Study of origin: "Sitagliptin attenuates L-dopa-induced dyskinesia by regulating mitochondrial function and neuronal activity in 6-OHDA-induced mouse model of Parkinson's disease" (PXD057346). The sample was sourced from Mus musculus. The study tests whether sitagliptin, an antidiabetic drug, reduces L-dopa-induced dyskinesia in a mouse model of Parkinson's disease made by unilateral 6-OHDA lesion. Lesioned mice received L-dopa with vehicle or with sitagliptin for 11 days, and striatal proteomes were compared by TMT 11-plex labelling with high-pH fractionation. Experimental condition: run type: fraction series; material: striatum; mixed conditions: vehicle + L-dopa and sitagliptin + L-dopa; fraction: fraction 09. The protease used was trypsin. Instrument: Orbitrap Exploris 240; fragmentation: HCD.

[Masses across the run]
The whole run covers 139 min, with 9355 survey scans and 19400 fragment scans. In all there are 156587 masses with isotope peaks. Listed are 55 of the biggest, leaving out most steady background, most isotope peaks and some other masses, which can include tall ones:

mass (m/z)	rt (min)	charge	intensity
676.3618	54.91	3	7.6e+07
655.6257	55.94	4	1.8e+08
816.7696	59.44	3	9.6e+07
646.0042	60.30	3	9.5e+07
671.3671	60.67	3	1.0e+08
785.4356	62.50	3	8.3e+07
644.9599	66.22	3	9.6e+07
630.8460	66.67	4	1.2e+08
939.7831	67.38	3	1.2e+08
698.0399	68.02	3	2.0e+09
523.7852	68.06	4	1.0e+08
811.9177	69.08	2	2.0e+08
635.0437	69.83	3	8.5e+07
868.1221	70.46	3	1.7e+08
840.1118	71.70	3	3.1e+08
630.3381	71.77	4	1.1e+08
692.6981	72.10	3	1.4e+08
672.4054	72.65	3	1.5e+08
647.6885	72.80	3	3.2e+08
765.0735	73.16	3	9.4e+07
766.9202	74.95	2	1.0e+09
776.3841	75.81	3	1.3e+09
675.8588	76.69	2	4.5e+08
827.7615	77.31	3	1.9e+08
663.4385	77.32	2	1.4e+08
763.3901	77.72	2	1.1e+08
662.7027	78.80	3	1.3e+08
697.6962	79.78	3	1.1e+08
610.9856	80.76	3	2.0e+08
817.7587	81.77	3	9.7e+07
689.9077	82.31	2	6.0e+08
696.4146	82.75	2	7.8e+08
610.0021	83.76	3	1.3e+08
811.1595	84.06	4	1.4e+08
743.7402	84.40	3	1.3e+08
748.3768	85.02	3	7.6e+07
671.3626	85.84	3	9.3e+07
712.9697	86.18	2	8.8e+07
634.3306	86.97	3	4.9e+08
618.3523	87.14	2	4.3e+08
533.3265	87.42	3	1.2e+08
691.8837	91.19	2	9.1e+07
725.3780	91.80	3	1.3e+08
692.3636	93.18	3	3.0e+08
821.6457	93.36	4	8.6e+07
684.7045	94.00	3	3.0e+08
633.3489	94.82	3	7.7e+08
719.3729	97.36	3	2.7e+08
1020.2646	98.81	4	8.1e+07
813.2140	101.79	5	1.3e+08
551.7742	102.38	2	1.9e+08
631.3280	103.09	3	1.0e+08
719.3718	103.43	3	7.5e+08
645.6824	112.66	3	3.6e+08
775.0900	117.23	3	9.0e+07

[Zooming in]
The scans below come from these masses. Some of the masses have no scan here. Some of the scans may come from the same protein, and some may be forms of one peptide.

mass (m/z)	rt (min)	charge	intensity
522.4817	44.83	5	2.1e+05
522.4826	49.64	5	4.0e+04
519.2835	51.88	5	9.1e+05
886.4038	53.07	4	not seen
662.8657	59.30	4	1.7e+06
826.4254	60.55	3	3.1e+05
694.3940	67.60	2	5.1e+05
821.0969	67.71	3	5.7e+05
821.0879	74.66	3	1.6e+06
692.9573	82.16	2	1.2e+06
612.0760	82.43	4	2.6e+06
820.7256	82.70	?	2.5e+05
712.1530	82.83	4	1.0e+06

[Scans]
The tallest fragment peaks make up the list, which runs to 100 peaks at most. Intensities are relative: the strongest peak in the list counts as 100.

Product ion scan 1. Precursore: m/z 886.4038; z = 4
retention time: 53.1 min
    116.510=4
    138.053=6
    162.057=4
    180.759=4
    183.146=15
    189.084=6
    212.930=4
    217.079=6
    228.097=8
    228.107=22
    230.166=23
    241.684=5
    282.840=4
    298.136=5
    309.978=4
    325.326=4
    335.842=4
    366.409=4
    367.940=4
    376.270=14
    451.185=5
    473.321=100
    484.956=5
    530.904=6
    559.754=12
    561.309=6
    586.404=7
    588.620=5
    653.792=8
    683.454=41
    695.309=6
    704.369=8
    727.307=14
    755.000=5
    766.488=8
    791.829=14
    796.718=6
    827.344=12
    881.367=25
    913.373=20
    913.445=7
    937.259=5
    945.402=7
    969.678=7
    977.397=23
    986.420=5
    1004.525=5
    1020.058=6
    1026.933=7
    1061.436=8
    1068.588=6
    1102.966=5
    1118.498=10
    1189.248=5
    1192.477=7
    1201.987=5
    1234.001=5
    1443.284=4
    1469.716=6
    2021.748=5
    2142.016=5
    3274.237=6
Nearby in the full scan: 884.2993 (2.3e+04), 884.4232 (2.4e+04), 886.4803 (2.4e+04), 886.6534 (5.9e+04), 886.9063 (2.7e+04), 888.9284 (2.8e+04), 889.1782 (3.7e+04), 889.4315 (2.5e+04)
Peptide: [TMT6plex]-TREEEEDSTM[Oxidation]EAGDQVSEDTVEM[Oxidation]PLPK[TMT6plex]
Assignment confidence: 99%
Interpreted peaks: [(189.084, "internal-ST"), (217.079, "internal-SE"), (230.166, "cleaved tag"), (376.270, "y1"), (473.321, "y2"), (559.754, "b7++"), (586.404, "y3"), (653.792, "b9++"), (683.454, "y4"), (727.307, "b10++"), (766.488, "y5-CH4SO"), (791.829, "b11++"), (827.344, "b12++"), (913.373, "b14++"), (977.397, "b15++"), (1026.933, "b16++"), (1061.436, "b17-H2O++"), (1118.498, "b7"), (1192.477, "b19++"), (1234.001, "b20-H2O++")]

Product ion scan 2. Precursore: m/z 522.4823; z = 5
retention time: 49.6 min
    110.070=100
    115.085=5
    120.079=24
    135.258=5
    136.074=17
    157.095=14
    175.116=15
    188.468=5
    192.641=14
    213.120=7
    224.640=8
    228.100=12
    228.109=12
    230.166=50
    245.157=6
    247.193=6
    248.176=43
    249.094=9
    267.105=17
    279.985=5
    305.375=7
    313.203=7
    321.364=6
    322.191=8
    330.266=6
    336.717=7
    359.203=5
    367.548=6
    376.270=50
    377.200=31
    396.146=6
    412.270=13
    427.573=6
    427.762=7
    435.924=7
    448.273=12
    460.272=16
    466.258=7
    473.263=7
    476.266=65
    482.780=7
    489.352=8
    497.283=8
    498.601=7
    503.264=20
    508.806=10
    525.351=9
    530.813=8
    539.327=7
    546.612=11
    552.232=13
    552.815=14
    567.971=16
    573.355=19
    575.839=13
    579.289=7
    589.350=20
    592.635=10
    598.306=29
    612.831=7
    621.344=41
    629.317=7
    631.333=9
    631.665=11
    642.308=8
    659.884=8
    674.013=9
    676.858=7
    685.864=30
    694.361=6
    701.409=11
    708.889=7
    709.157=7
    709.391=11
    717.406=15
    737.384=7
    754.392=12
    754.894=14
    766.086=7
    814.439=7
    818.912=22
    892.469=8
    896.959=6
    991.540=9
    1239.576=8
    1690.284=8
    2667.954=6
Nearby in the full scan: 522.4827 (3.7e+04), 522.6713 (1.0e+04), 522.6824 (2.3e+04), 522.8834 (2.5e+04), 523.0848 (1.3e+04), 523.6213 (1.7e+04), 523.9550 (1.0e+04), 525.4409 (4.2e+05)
Peptide: [TMT6plex]-M[Oxidation]VLAGVGVEHEHLVEC[Carbamidomethyl]ARK[TMT6plex]
Assignment confidence: 99%
Interpreted peaks: [(110.070, "imm. H"), (157.095, "internal-GV"), (230.166, "cleaved tag"), (249.094, "internal-EH-H2O"), (267.105, "internal-EH"), (376.270, "y1"), (377.200, "b1"), (396.146, "internal-EHE"), (412.270, "b2-CH4SO"), (448.273, "a2"), (476.266, "b2"), (503.264, "y10+++"), (525.351, "b3-CH4SO"), (552.815, "y7++"), (589.350, "b3"), (598.306, "y13+++"), (612.831, "y8-NH3++"), (621.344, "y8++"), (631.333, "y14+++"), (631.665, "y14+++ M+1"), (674.013, "y16+++"), (676.858, "y9-H2O++"), (685.864, "y9++"), (717.406, "b5"), (754.392, "y10++"), (754.894, "y10++ M+1"), (818.912, "y11++"), (892.469, "y5"), (896.959, "y13++"), (991.540, "y6")]

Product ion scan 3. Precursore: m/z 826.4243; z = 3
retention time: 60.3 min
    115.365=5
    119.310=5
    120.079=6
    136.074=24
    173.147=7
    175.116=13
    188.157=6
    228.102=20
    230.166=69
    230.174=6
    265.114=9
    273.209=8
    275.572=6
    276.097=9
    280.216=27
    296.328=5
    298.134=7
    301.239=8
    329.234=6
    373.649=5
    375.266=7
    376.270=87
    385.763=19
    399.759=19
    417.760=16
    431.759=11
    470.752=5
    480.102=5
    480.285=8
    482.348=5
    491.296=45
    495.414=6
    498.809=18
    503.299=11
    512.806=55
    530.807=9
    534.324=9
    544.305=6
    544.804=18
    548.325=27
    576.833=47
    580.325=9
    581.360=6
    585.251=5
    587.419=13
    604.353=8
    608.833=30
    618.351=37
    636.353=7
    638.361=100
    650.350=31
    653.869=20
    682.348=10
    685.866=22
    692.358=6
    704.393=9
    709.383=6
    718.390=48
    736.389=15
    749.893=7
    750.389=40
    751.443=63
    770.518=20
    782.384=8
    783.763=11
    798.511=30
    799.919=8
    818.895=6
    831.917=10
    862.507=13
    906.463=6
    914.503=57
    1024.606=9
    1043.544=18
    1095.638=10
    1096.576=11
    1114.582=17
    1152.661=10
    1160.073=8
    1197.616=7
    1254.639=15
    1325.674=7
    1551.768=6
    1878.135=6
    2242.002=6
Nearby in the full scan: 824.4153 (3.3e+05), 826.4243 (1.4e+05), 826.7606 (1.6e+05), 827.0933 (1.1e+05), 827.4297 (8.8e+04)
Peptide: [TMT6plex]-K[TMT6plex]M[Oxidation]GAPEAGM[Oxidation]AEYLFDK[TMT6plex]
Assignment confidence: 99%
Interpreted peaks: [(120.079, "imm. F"), (136.074, "imm. Y"), (230.166, "cleaved tag"), (276.097, "internal-M[Oxidation]GA"), (298.134, "internal-APE"), (376.270, "y1"), (431.759, "b4++"), (480.285, "b5++"), (491.296, "y2"), (544.804, "b6++"), (580.325, "b7++"), (587.419, "b1"), (608.833, "b8++"), (638.361, "y3"), (682.348, "b9++"), (751.443, "y4"), (782.384, "b11++"), (798.511, "b4-CH4SO"), (862.507, "b4"), (914.503, "y5"), (1024.606, "b6-CH4SO"), (1043.544, "y6"), (1095.638, "b7-CH4SO"), (1096.576, "y7-H2O"), (1114.582, "y7"), (1152.661, "b8-CH4SO"), (1197.616, "y8-CH4SO"), (1254.639, "y9-CH4SO"), (1325.674, "y10-CH4SO"), (1551.768, "y12-CH4SO")]

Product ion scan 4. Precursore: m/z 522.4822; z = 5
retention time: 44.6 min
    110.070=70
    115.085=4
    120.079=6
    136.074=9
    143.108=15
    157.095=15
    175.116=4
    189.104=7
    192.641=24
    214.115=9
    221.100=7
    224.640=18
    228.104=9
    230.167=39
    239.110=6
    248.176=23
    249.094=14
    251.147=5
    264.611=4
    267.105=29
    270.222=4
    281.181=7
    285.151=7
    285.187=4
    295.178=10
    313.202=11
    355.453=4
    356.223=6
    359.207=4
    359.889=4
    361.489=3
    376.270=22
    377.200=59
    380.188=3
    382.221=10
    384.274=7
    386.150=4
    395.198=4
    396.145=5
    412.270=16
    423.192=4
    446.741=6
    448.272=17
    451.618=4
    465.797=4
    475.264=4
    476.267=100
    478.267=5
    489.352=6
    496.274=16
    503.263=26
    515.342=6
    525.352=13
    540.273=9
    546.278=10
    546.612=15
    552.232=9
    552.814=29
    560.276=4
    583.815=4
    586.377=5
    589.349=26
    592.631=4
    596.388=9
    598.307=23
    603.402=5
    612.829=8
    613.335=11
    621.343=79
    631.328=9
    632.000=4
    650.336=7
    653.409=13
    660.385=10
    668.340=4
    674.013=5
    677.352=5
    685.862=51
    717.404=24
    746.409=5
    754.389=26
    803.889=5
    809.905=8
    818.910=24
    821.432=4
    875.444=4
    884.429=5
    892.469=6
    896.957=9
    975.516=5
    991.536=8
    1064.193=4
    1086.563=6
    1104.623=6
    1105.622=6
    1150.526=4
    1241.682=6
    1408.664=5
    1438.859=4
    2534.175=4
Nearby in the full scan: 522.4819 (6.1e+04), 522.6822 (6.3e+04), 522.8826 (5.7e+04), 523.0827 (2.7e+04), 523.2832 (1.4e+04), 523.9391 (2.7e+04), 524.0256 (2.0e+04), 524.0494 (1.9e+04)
Same precursor as scan 2, but 5 min earlier. Recurring here: that scan's y9++, y10++, y10+++, y11++, y13++, y13+++, y14+++ and y16+++.
Peptide: [TMT6plex]-M[Oxidation]VLAGVGVEHEHLVEC[Carbamidomethyl]ARK[TMT6plex]
Assignment confidence: 99%
Interpreted peaks: [(110.070, "imm. H"), (157.095, "internal-GV"), (214.115, "internal-GVG"), (230.167, "cleaved tag"), (239.110, "internal-EH-CO"), (249.094, "internal-EH-H2O"), (251.147, "internal-HL"), (267.105, "internal-EH"), (285.151, "internal-AGVG"), (376.270, "y1"), (377.200, "b1"), (380.188, "internal-EHL"), (382.221, "y4++"), (396.145, "internal-EHE"), (412.270, "b2-CH4SO"), (423.192, "internal-GVEH"), (446.741, "y5++"), (448.272, "a2"), (476.267, "b2"), (496.274, "y6++"), (503.263, "y10+++"), (515.342, "y2-NH3"), (525.352, "b3-CH4SO"), (546.278, "y11+++"), (546.612, "y11+++ M+1"), (552.814, "y7++"), (586.377, "y3-NH3"), (589.349, "b3"), (596.388, "b4-CH4SO"), (598.307, "y13+++"), (603.402, "y3"), (612.829, "y8-NH3++"), (613.335, "y8-NH3++ M+1"), (621.343, "y8++"), (631.328, "y14+++"), (650.336, "y15+++"), (653.409, "b5-CH4SO"), (660.385, "b4"), (674.013, "y16+++"), (677.352, "y9-NH3++"), (685.862, "y9++"), (717.404, "b5"), (746.409, "y4-NH3"), (754.389, "y10++"), (809.905, "y11-H2O++"), (818.910, "y11++"), (875.444, "y5-NH3"), (892.469, "y5"), (896.957, "y13++"), (991.536, "y6"), (1104.623, "y7"), (1105.622, "y7 M+1"), (1241.682, "y8")]

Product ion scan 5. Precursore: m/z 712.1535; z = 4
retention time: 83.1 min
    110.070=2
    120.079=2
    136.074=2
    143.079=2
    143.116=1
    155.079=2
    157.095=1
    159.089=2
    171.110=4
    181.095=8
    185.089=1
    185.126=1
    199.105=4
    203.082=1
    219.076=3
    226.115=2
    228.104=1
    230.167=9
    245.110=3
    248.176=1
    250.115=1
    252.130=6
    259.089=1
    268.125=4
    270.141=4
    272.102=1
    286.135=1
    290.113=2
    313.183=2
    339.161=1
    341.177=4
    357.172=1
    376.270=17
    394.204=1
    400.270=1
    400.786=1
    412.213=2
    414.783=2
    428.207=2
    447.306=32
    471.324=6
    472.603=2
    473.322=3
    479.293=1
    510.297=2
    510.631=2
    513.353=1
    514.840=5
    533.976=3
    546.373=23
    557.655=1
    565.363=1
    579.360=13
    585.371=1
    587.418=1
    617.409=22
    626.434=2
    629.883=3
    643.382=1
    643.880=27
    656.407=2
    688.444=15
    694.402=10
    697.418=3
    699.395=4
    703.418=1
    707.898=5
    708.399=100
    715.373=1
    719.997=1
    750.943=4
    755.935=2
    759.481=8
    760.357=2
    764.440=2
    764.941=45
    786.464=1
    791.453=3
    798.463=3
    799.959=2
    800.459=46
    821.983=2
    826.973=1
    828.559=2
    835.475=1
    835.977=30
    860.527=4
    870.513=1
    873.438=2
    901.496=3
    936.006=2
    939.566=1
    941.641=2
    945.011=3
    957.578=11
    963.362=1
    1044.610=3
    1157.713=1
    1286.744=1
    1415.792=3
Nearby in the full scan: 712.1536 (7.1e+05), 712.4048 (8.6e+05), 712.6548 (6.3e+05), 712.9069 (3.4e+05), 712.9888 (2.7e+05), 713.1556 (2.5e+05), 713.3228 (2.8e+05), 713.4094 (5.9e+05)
Peptide: [TMT6plex]-K[TMT6plex]GAILSEEELAAMSPTAAAVAK[TMT6plex]
Assignment confidence: 99%
Interpreted peaks: [(143.079, "internal-AA"), (143.116, "internal-AV-CO"), (157.095, "internal-SP-CO"), (171.110, "internal-AV"), (181.095, "internal-PT-H2O"), (185.089, "internal-SP"), (185.126, "internal-AI"), (199.105, "internal-PT"), (203.082, "internal-AM"), (219.076, "internal-MS"), (230.167, "cleaved tag"), (252.130, "internal-PTA-H2O"), (259.089, "internal-EE"), (268.125, "internal-SPT-H2O"), (270.141, "internal-PTA"), (272.102, "internal-AMS-H2O"), (286.135, "internal-SPT"), (290.113, "internal-AMS"), (313.183, "internal-AAAV"), (341.177, "internal-PTAA"), (357.172, "internal-SPTA"), (376.270, "y1"), (412.213, "internal-PTAAA"), (414.783, "b4++"), (447.306, "y2"), (471.324, "b5++"), (479.293, "y8++"), (514.840, "b6++"), (546.373, "y3"), (579.360, "b7++"), (587.418, "b1"), (617.409, "y4"), (626.434, "b2-H2O"), (643.880, "b8++"), (688.444, "y5"), (699.395, "b9-H2O++"), (707.898, "precursor-NH3++++"), (708.399, "b9++"), (755.935, "b10-H2O++"), (759.481, "y6"), (764.941, "b10++"), (791.453, "b11-H2O++"), (800.459, "b11++"), (826.973, "b12-H2O++"), (828.559, "b4"), (835.977, "b12++"), (860.527, "y7"), (901.496, "b13++"), (936.006, "b14-H2O++"), (939.566, "y8-H2O"), (941.641, "b5"), (945.011, "b14++"), (957.578, "y8"), (1044.610, "y9"), (1157.713, "b7"), (1286.744, "b8"), (1415.792, "b9")]

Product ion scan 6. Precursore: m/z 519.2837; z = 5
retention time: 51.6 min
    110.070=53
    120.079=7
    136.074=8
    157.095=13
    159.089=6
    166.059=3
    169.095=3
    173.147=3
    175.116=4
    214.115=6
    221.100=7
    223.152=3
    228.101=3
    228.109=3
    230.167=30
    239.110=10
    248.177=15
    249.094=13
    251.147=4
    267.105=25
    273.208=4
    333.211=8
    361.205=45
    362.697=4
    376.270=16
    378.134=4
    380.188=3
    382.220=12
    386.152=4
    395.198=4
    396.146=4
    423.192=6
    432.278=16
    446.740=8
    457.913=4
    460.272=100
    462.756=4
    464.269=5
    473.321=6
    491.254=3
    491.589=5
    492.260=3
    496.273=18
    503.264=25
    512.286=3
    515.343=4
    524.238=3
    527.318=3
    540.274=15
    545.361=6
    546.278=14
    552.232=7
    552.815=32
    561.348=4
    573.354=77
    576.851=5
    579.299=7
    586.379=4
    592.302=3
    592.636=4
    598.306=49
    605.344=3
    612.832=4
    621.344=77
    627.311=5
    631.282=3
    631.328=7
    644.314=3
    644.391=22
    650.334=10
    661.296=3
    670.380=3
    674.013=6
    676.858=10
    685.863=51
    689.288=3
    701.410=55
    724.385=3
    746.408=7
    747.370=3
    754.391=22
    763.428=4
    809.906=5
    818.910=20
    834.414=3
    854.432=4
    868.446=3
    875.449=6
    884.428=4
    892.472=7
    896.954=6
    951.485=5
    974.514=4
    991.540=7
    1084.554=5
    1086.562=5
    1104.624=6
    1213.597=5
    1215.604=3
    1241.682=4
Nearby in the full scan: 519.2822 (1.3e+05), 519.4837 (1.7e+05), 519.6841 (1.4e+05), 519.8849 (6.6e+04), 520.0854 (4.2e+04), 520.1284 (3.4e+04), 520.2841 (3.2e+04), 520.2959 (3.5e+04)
Compared with scan 4, the neutral mass is about 15.99 Da lighter. The peaks in common include that scan's y10+++, y11++, y11+++, y13++, y13+++, y14+++, y15+++ and y16+++. Moved by the same mass: scan 4's b1 to 361.205, b2 to 460.272, b3 to 573.354, b4 to 644.391, b5 to 701.410.
Peptide: [TMT6plex]-MVLAGVGVEHEHLVEC[Carbamidomethyl]ARK[TMT6plex]
Assignment confidence: 99%
Interpreted peaks: [(110.070, "imm. H"), (157.095, "internal-GV"), (214.115, "internal-GVG"), (223.152, "internal-HL-CO"), (230.167, "cleaved tag"), (239.110, "internal-EH-CO"), (249.094, "internal-EH-H2O"), (251.147, "internal-HL"), (267.105, "internal-EH"), (333.211, "a1"), (361.205, "b1"), (376.270, "y1"), (378.134, "internal-EHE-H2O"), (380.188, "internal-EHL"), (382.220, "y4++"), (396.146, "internal-EHE"), (423.192, "internal-GVEH"), (432.278, "a2"), (446.740, "y5++"), (460.272, "b2"), (496.273, "y6++"), (503.264, "y10+++"), (515.343, "y2-NH3"), (545.361, "a3"), (546.278, "y11+++"), (552.815, "y7++"), (573.354, "b3"), (579.299, "y12+++"), (586.379, "y3-NH3"), (598.306, "y13+++"), (612.832, "y8-NH3++"), (621.344, "y8++"), (631.328, "y14+++"), (644.391, "b4"), (650.334, "y15+++"), (674.013, "y16+++"), (676.858, "y9-H2O++"), (685.863, "y9++"), (701.410, "b5"), (746.408, "y4-NH3"), (754.391, "y10++"), (763.428, "y4"), (809.906, "y11-H2O++"), (818.910, "y11++"), (868.446, "y12++"), (875.449, "y5-NH3"), (892.472, "y5"), (896.954, "y13++"), (974.514, "y6-NH3"), (991.540, "y6"), (1104.624, "y7"), (1241.682, "y8")]

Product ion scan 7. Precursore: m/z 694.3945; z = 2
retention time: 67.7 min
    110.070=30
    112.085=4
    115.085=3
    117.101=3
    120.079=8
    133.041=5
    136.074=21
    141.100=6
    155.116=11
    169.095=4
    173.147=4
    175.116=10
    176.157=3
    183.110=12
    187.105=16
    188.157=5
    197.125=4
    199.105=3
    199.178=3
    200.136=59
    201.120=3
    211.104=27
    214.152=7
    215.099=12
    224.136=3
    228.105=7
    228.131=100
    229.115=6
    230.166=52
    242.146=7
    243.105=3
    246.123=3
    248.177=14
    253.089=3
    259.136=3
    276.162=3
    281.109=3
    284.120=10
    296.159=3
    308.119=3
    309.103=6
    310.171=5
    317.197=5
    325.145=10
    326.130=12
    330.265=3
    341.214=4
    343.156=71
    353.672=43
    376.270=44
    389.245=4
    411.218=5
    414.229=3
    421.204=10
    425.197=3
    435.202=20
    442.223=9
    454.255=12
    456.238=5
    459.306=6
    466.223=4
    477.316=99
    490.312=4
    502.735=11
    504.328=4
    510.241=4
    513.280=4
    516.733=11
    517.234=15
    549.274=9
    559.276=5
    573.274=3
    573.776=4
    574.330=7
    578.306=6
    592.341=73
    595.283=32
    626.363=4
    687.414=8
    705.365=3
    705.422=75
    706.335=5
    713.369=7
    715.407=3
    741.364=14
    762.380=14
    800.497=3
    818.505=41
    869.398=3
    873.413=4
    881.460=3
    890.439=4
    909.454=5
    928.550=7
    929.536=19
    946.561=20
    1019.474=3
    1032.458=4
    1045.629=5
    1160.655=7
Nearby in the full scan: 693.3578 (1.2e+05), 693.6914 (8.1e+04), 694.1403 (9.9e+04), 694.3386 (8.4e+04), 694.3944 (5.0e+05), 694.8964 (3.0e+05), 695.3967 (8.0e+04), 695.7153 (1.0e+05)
Peptide: NLDVQLLDTK[TMT6plex]
Assignment confidence: 99%
Interpreted peaks: [(187.105, "internal-DV-CO"), (200.136, "a2"), (201.120, "internal-LD-CO"), (211.104, "b2-NH3"), (214.152, "internal-QL-CO"), (215.099, "internal-DV"), (228.131, "b2"), (229.115, "internal-LD"), (230.166, "cleaved tag"), (242.146, "internal-QL"), (325.145, "b3-H2O"), (326.130, "b3-NH3"), (341.214, "internal-VQL"), (343.156, "b3"), (376.270, "y1"), (414.229, "a4"), (425.197, "b4-NH3"), (442.223, "b4"), (456.238, "internal-LDVQ"), (459.306, "y2-H2O"), (477.316, "y2"), (574.330, "y3-H2O"), (592.341, "y3"), (687.414, "y4-H2O"), (705.422, "y4"), (800.497, "y5-H2O"), (818.505, "y5"), (928.550, "y6-H2O"), (929.536, "y6-NH3"), (946.561, "y6"), (1045.629, "y7"), (1160.655, "y8")]

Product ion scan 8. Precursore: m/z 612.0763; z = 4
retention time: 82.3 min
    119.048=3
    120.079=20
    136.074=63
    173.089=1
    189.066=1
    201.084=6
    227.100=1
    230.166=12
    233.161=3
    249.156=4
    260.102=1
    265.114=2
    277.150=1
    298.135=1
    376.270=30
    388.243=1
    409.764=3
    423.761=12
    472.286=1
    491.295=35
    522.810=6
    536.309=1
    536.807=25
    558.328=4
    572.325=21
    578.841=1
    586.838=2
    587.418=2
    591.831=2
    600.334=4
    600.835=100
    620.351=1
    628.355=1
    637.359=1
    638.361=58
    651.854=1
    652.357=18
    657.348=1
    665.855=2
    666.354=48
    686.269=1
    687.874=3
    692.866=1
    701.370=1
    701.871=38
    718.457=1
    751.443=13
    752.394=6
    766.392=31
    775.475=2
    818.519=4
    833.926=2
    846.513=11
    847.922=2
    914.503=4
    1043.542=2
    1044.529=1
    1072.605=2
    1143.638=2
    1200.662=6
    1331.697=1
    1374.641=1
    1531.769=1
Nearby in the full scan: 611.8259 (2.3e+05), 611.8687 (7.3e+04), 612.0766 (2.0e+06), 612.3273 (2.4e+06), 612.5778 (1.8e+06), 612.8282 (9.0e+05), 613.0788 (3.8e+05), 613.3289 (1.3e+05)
Against scan 3, the neutral mass is about 31.97 Da lighter. Recurring here: that scan's b1, y1, y2, y3, y4, y5 and y6. Shifted by that mass, divided by the ion's charge: scan 3's b9++ to 666.354, b11++ to 766.392.
Peptide: [TMT6plex]-K[TMT6plex]MGAPEAGMAEYLFDK[TMT6plex]
Assignment confidence: 99%
Interpreted peaks: [(120.079, "imm. F"), (136.074, "imm. Y"), (173.089, "internal-EA-CO"), (189.066, "internal-MG"), (201.084, "internal-EA"), (227.100, "internal-PE"), (230.166, "cleaved tag"), (249.156, "internal-YL-CO"), (260.102, "internal-MGA"), (277.150, "internal-YL"), (298.135, "internal-APE"), (376.270, "y1"), (388.243, "b3++"), (423.761, "b4++"), (472.286, "b5++"), (491.295, "y2"), (536.807, "b6++"), (572.325, "b7++"), (587.418, "b1"), (591.831, "b8-H2O++"), (600.835, "b8++"), (620.351, "y3-H2O"), (638.361, "y3"), (657.348, "b9-H2O++"), (666.354, "b9++"), (692.866, "b10-H2O++"), (701.871, "b10++"), (718.457, "b2"), (751.443, "y4"), (766.392, "b11++"), (775.475, "b3"), (818.519, "a4"), (846.513, "b4"), (847.922, "b12++"), (914.503, "y5"), (1043.542, "y6"), (1072.605, "b6"), (1143.638, "b7"), (1200.662, "b8"), (1331.697, "b9"), (1531.769, "b11")]

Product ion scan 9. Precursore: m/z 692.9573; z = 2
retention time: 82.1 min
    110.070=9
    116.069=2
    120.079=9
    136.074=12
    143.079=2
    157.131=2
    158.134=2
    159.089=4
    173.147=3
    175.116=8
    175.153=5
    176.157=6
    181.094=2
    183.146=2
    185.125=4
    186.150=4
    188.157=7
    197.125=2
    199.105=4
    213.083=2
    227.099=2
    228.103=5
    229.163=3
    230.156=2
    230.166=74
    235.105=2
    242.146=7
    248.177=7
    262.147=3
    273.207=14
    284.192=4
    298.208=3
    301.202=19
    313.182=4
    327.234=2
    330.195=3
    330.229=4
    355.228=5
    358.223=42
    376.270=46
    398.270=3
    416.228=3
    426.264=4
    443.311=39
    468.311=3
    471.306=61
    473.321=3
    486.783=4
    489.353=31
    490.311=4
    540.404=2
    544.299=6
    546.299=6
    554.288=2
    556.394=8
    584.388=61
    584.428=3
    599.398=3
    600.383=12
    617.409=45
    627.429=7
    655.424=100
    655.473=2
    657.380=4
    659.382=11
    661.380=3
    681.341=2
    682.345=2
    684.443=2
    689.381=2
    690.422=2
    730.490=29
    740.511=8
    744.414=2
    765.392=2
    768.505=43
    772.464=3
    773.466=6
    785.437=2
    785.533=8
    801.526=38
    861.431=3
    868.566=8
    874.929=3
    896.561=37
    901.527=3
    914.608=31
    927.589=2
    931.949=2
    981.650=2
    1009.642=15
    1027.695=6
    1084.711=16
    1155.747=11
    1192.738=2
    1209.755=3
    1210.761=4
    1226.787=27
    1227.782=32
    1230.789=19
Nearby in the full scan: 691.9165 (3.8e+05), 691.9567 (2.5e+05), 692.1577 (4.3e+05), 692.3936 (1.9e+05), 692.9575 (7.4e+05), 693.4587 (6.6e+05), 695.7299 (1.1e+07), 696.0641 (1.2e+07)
Peptide: [TMT6plex]-AGILAIQLK[TMT6plex]
Assignment confidence: 99%
Interpreted peaks: [(157.131, "internal-LA-CO"), (185.125, "internal-LA"), (230.166, "cleaved tag"), (242.146, "internal-IQ"), (273.207, "a1"), (284.192, "internal-GIL"), (298.208, "internal-ILA"), (301.202, "b1"), (313.182, "internal-AIQ"), (330.229, "a2"), (355.228, "internal-IQL"), (358.223, "b2"), (376.270, "y1"), (426.264, "internal-LAIQ"), (443.311, "a3"), (471.306, "b3"), (489.353, "y2"), (556.394, "a4"), (584.388, "b4"), (599.398, "y3-H2O"), (600.383, "y3-NH3"), (617.409, "y3"), (627.429, "a5"), (655.424, "b5"), (684.443, "precursor-NH3++"), (730.490, "y4"), (740.511, "a6"), (768.505, "b6"), (801.526, "y5"), (868.566, "a7"), (896.561, "b7"), (914.608, "y6"), (981.650, "a8"), (1009.642, "b8"), (1027.695, "y7"), (1084.711, "y8")]

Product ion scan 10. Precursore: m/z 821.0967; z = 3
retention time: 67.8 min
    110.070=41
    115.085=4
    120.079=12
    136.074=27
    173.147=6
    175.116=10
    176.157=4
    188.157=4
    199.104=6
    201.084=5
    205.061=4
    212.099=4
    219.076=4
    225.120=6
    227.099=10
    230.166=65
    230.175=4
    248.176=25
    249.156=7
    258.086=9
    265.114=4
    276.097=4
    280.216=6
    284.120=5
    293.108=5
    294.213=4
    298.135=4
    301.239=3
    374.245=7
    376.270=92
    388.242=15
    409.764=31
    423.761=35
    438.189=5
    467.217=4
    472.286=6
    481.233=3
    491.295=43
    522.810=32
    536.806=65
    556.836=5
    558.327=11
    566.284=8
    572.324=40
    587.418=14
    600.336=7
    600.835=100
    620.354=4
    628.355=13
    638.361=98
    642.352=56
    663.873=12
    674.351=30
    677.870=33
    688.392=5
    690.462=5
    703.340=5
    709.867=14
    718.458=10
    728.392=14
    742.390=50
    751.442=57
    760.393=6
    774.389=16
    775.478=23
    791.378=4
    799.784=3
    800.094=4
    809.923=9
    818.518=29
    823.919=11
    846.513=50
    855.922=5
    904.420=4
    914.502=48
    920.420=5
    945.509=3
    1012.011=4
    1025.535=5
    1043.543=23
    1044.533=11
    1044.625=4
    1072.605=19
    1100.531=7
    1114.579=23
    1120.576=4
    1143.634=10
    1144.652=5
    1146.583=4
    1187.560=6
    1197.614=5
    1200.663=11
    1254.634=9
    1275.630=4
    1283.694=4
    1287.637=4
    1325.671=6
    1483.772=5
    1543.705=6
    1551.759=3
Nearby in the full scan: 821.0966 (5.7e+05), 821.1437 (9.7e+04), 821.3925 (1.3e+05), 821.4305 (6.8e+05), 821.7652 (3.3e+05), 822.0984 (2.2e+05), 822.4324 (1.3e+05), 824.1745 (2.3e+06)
Against scan 3, the neutral mass is about 15.98 Da lighter. The peaks in common include scan 3's b1, y1, y2, y3, y4, y5, y6 and y7. Shifted by that mass, divided by the ion's charge: that scan's b4 to 846.513, b4++ to 423.761, b5++ to 472.286, b6++ to 536.806, b7++ to 572.324.
Peptide: [TMT6plex]-K[TMT6plex]MGAPEAGM[Oxidation]AEYLFDK[TMT6plex]
Assignment confidence: 99%
Interpreted peaks: [(120.079, "imm. F"), (136.074, "imm. Y"), (199.104, "internal-PE-CO"), (201.084, "internal-EA"), (205.061, "internal-GM[Oxidation]"), (219.076, "internal-M[Oxidation]A"), (227.099, "internal-PE"), (230.166, "cleaved tag"), (265.114, "internal-EY-CO"), (276.097, "internal-AGM[Oxidation]"), (293.108, "internal-EY"), (294.213, "b1++"), (298.135, "internal-APE"), (376.270, "y1"), (388.242, "b3++"), (423.761, "b4++"), (472.286, "b5++"), (491.295, "y2"), (536.806, "b6++"), (572.324, "b7++"), (587.418, "b1"), (600.835, "b8++"), (620.354, "y3-H2O"), (638.361, "y3"), (674.351, "b9++"), (690.462, "a2"), (709.867, "b10++"), (718.458, "b2"), (751.442, "y4"), (774.389, "b11++"), (775.478, "b3"), (818.518, "a4"), (846.513, "b4"), (855.922, "b12++"), (914.502, "y5"), (1025.535, "y6-H2O"), (1043.543, "y6"), (1072.605, "b6"), (1114.579, "y7"), (1143.634, "b7"), (1197.614, "y8-CH4SO"), (1200.663, "b8"), (1254.634, "y9-CH4SO"), (1283.694, "b9-CH4SO"), (1325.671, "y10-CH4SO"), (1483.772, "b11-CH4SO"), (1551.759, "y12-CH4SO")]

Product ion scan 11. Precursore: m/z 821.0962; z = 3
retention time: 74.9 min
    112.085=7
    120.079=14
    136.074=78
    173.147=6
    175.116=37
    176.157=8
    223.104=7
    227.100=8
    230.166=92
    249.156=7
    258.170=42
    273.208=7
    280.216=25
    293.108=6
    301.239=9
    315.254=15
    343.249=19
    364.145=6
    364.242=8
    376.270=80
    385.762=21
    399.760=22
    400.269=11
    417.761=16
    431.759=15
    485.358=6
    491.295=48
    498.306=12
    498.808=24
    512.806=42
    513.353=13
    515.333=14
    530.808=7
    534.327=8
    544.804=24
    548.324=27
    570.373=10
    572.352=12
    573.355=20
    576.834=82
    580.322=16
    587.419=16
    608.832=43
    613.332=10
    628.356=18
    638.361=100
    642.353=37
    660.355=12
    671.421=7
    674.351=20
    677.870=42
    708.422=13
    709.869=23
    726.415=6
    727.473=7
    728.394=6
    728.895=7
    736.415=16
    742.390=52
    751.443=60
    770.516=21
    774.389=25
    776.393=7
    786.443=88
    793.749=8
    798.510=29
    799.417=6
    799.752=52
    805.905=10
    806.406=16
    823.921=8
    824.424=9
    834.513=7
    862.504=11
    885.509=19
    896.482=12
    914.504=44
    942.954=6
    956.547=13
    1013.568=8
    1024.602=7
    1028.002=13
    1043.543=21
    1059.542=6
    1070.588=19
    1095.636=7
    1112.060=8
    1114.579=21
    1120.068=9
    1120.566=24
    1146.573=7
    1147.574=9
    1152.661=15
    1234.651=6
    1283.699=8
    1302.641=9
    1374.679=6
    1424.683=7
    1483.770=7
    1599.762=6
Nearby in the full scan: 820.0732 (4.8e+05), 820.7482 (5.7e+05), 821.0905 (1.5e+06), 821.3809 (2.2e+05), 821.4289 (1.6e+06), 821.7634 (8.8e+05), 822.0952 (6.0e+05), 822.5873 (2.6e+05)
The same precursor as scan 10, but 7 min later. A modification may sit on another residue here, which would move the fragments between the two sites. The peaks in common include scan 10's b11++, y1, y2, y3, y4, y5, y6 and y7.
Peptide: [TMT6plex]-K[TMT6plex]M[Oxidation]GAPEAGMAEYLFDK[TMT6plex]
Assignment confidence: 99%
Interpreted peaks: [(120.079, "imm. F"), (136.074, "imm. Y"), (230.166, "cleaved tag"), (364.145, "internal-AEY"), (376.270, "y1"), (431.759, "b4++"), (491.295, "y2"), (544.804, "b6++"), (580.322, "b7++"), (587.419, "b1"), (608.832, "b8++"), (638.361, "y3"), (674.351, "b9++"), (709.869, "b10++"), (727.473, "b3-CH4SO"), (751.443, "y4"), (774.389, "b11++"), (798.510, "b4-CH4SO"), (834.513, "a4"), (862.504, "b4"), (914.504, "y5"), (1024.602, "b6-CH4SO"), (1043.543, "y6"), (1070.588, "b6-H2O"), (1095.636, "b7-CH4SO"), (1114.579, "y7"), (1152.661, "b8-CH4SO"), (1283.699, "b9-CH4SO"), (1302.641, "y9"), (1483.770, "b11-CH4SO"), (1599.762, "y12")]
Likely interfering peptide: [TMT6plex]-IGLGTDVAGGYSYSM[Oxidation]LDAIRR/3 at m/z 820.75, with y1 175.116, b2 400.269, b3 513.353, y4 515.333, b4 570.373, b5 671.421, b6 786.443, b7 885.509, b8 956.547, b9 1013.568

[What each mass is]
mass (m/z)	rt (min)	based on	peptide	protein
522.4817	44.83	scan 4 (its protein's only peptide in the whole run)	[TMT6plex]-M[Oxidation]VLAGVGVEHEHLVEC[Carbamidomethyl]ARK[TMT6plex]	Pmpca (rests on one peptide)
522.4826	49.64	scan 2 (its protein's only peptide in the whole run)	[TMT6plex]-M[Oxidation]VLAGVGVEHEHLVEC[Carbamidomethyl]ARK[TMT6plex]	Pmpca (rests on one peptide)
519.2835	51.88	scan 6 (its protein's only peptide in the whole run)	[TMT6plex]-MVLAGVGVEHEHLVEC[Carbamidomethyl]ARK[TMT6plex]	Pmpca (rests on one peptide)
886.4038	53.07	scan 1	[TMT6plex]-TREEEEDSTM[Oxidation]EAGDQVSEDTVEM[Oxidation]PLPK[TMT6plex]	Tpr
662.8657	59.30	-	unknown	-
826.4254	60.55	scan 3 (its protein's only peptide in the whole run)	[TMT6plex]-K[TMT6plex]M[Oxidation]GAPEAGM[Oxidation]AEYLFDK[TMT6plex]	Fth1 (rests on one peptide)
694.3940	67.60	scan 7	NLDVQLLDTK[TMT6plex]	Tpr
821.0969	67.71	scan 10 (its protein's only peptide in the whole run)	[TMT6plex]-K[TMT6plex]MGAPEAGM[Oxidation]AEYLFDK[TMT6plex]	Fth1 (rests on one peptide)
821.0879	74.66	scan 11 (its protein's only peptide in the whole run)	[TMT6plex]-K[TMT6plex]M[Oxidation]GAPEAGMAEYLFDK[TMT6plex]	Fth1 (rests on one peptide)
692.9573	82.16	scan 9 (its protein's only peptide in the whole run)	[TMT6plex]-AGILAIQLK[TMT6plex]	Trappc11 (rests on one peptide)
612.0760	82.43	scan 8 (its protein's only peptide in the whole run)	[TMT6plex]-K[TMT6plex]MGAPEAGMAEYLFDK[TMT6plex]	Fth1 (rests on one peptide)
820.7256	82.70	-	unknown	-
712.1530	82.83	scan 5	[TMT6plex]-K[TMT6plex]GAILSEEELAAMSPTAAAVAK[TMT6plex]	Tpr

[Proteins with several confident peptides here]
- Scans 1, 5 and 7: 3 peptides of Nucleoprotein TPR (Tpr, F6ZDS4). These scans cover residues 440-461, 942-951 and 1901-1927 of its 2431 residues.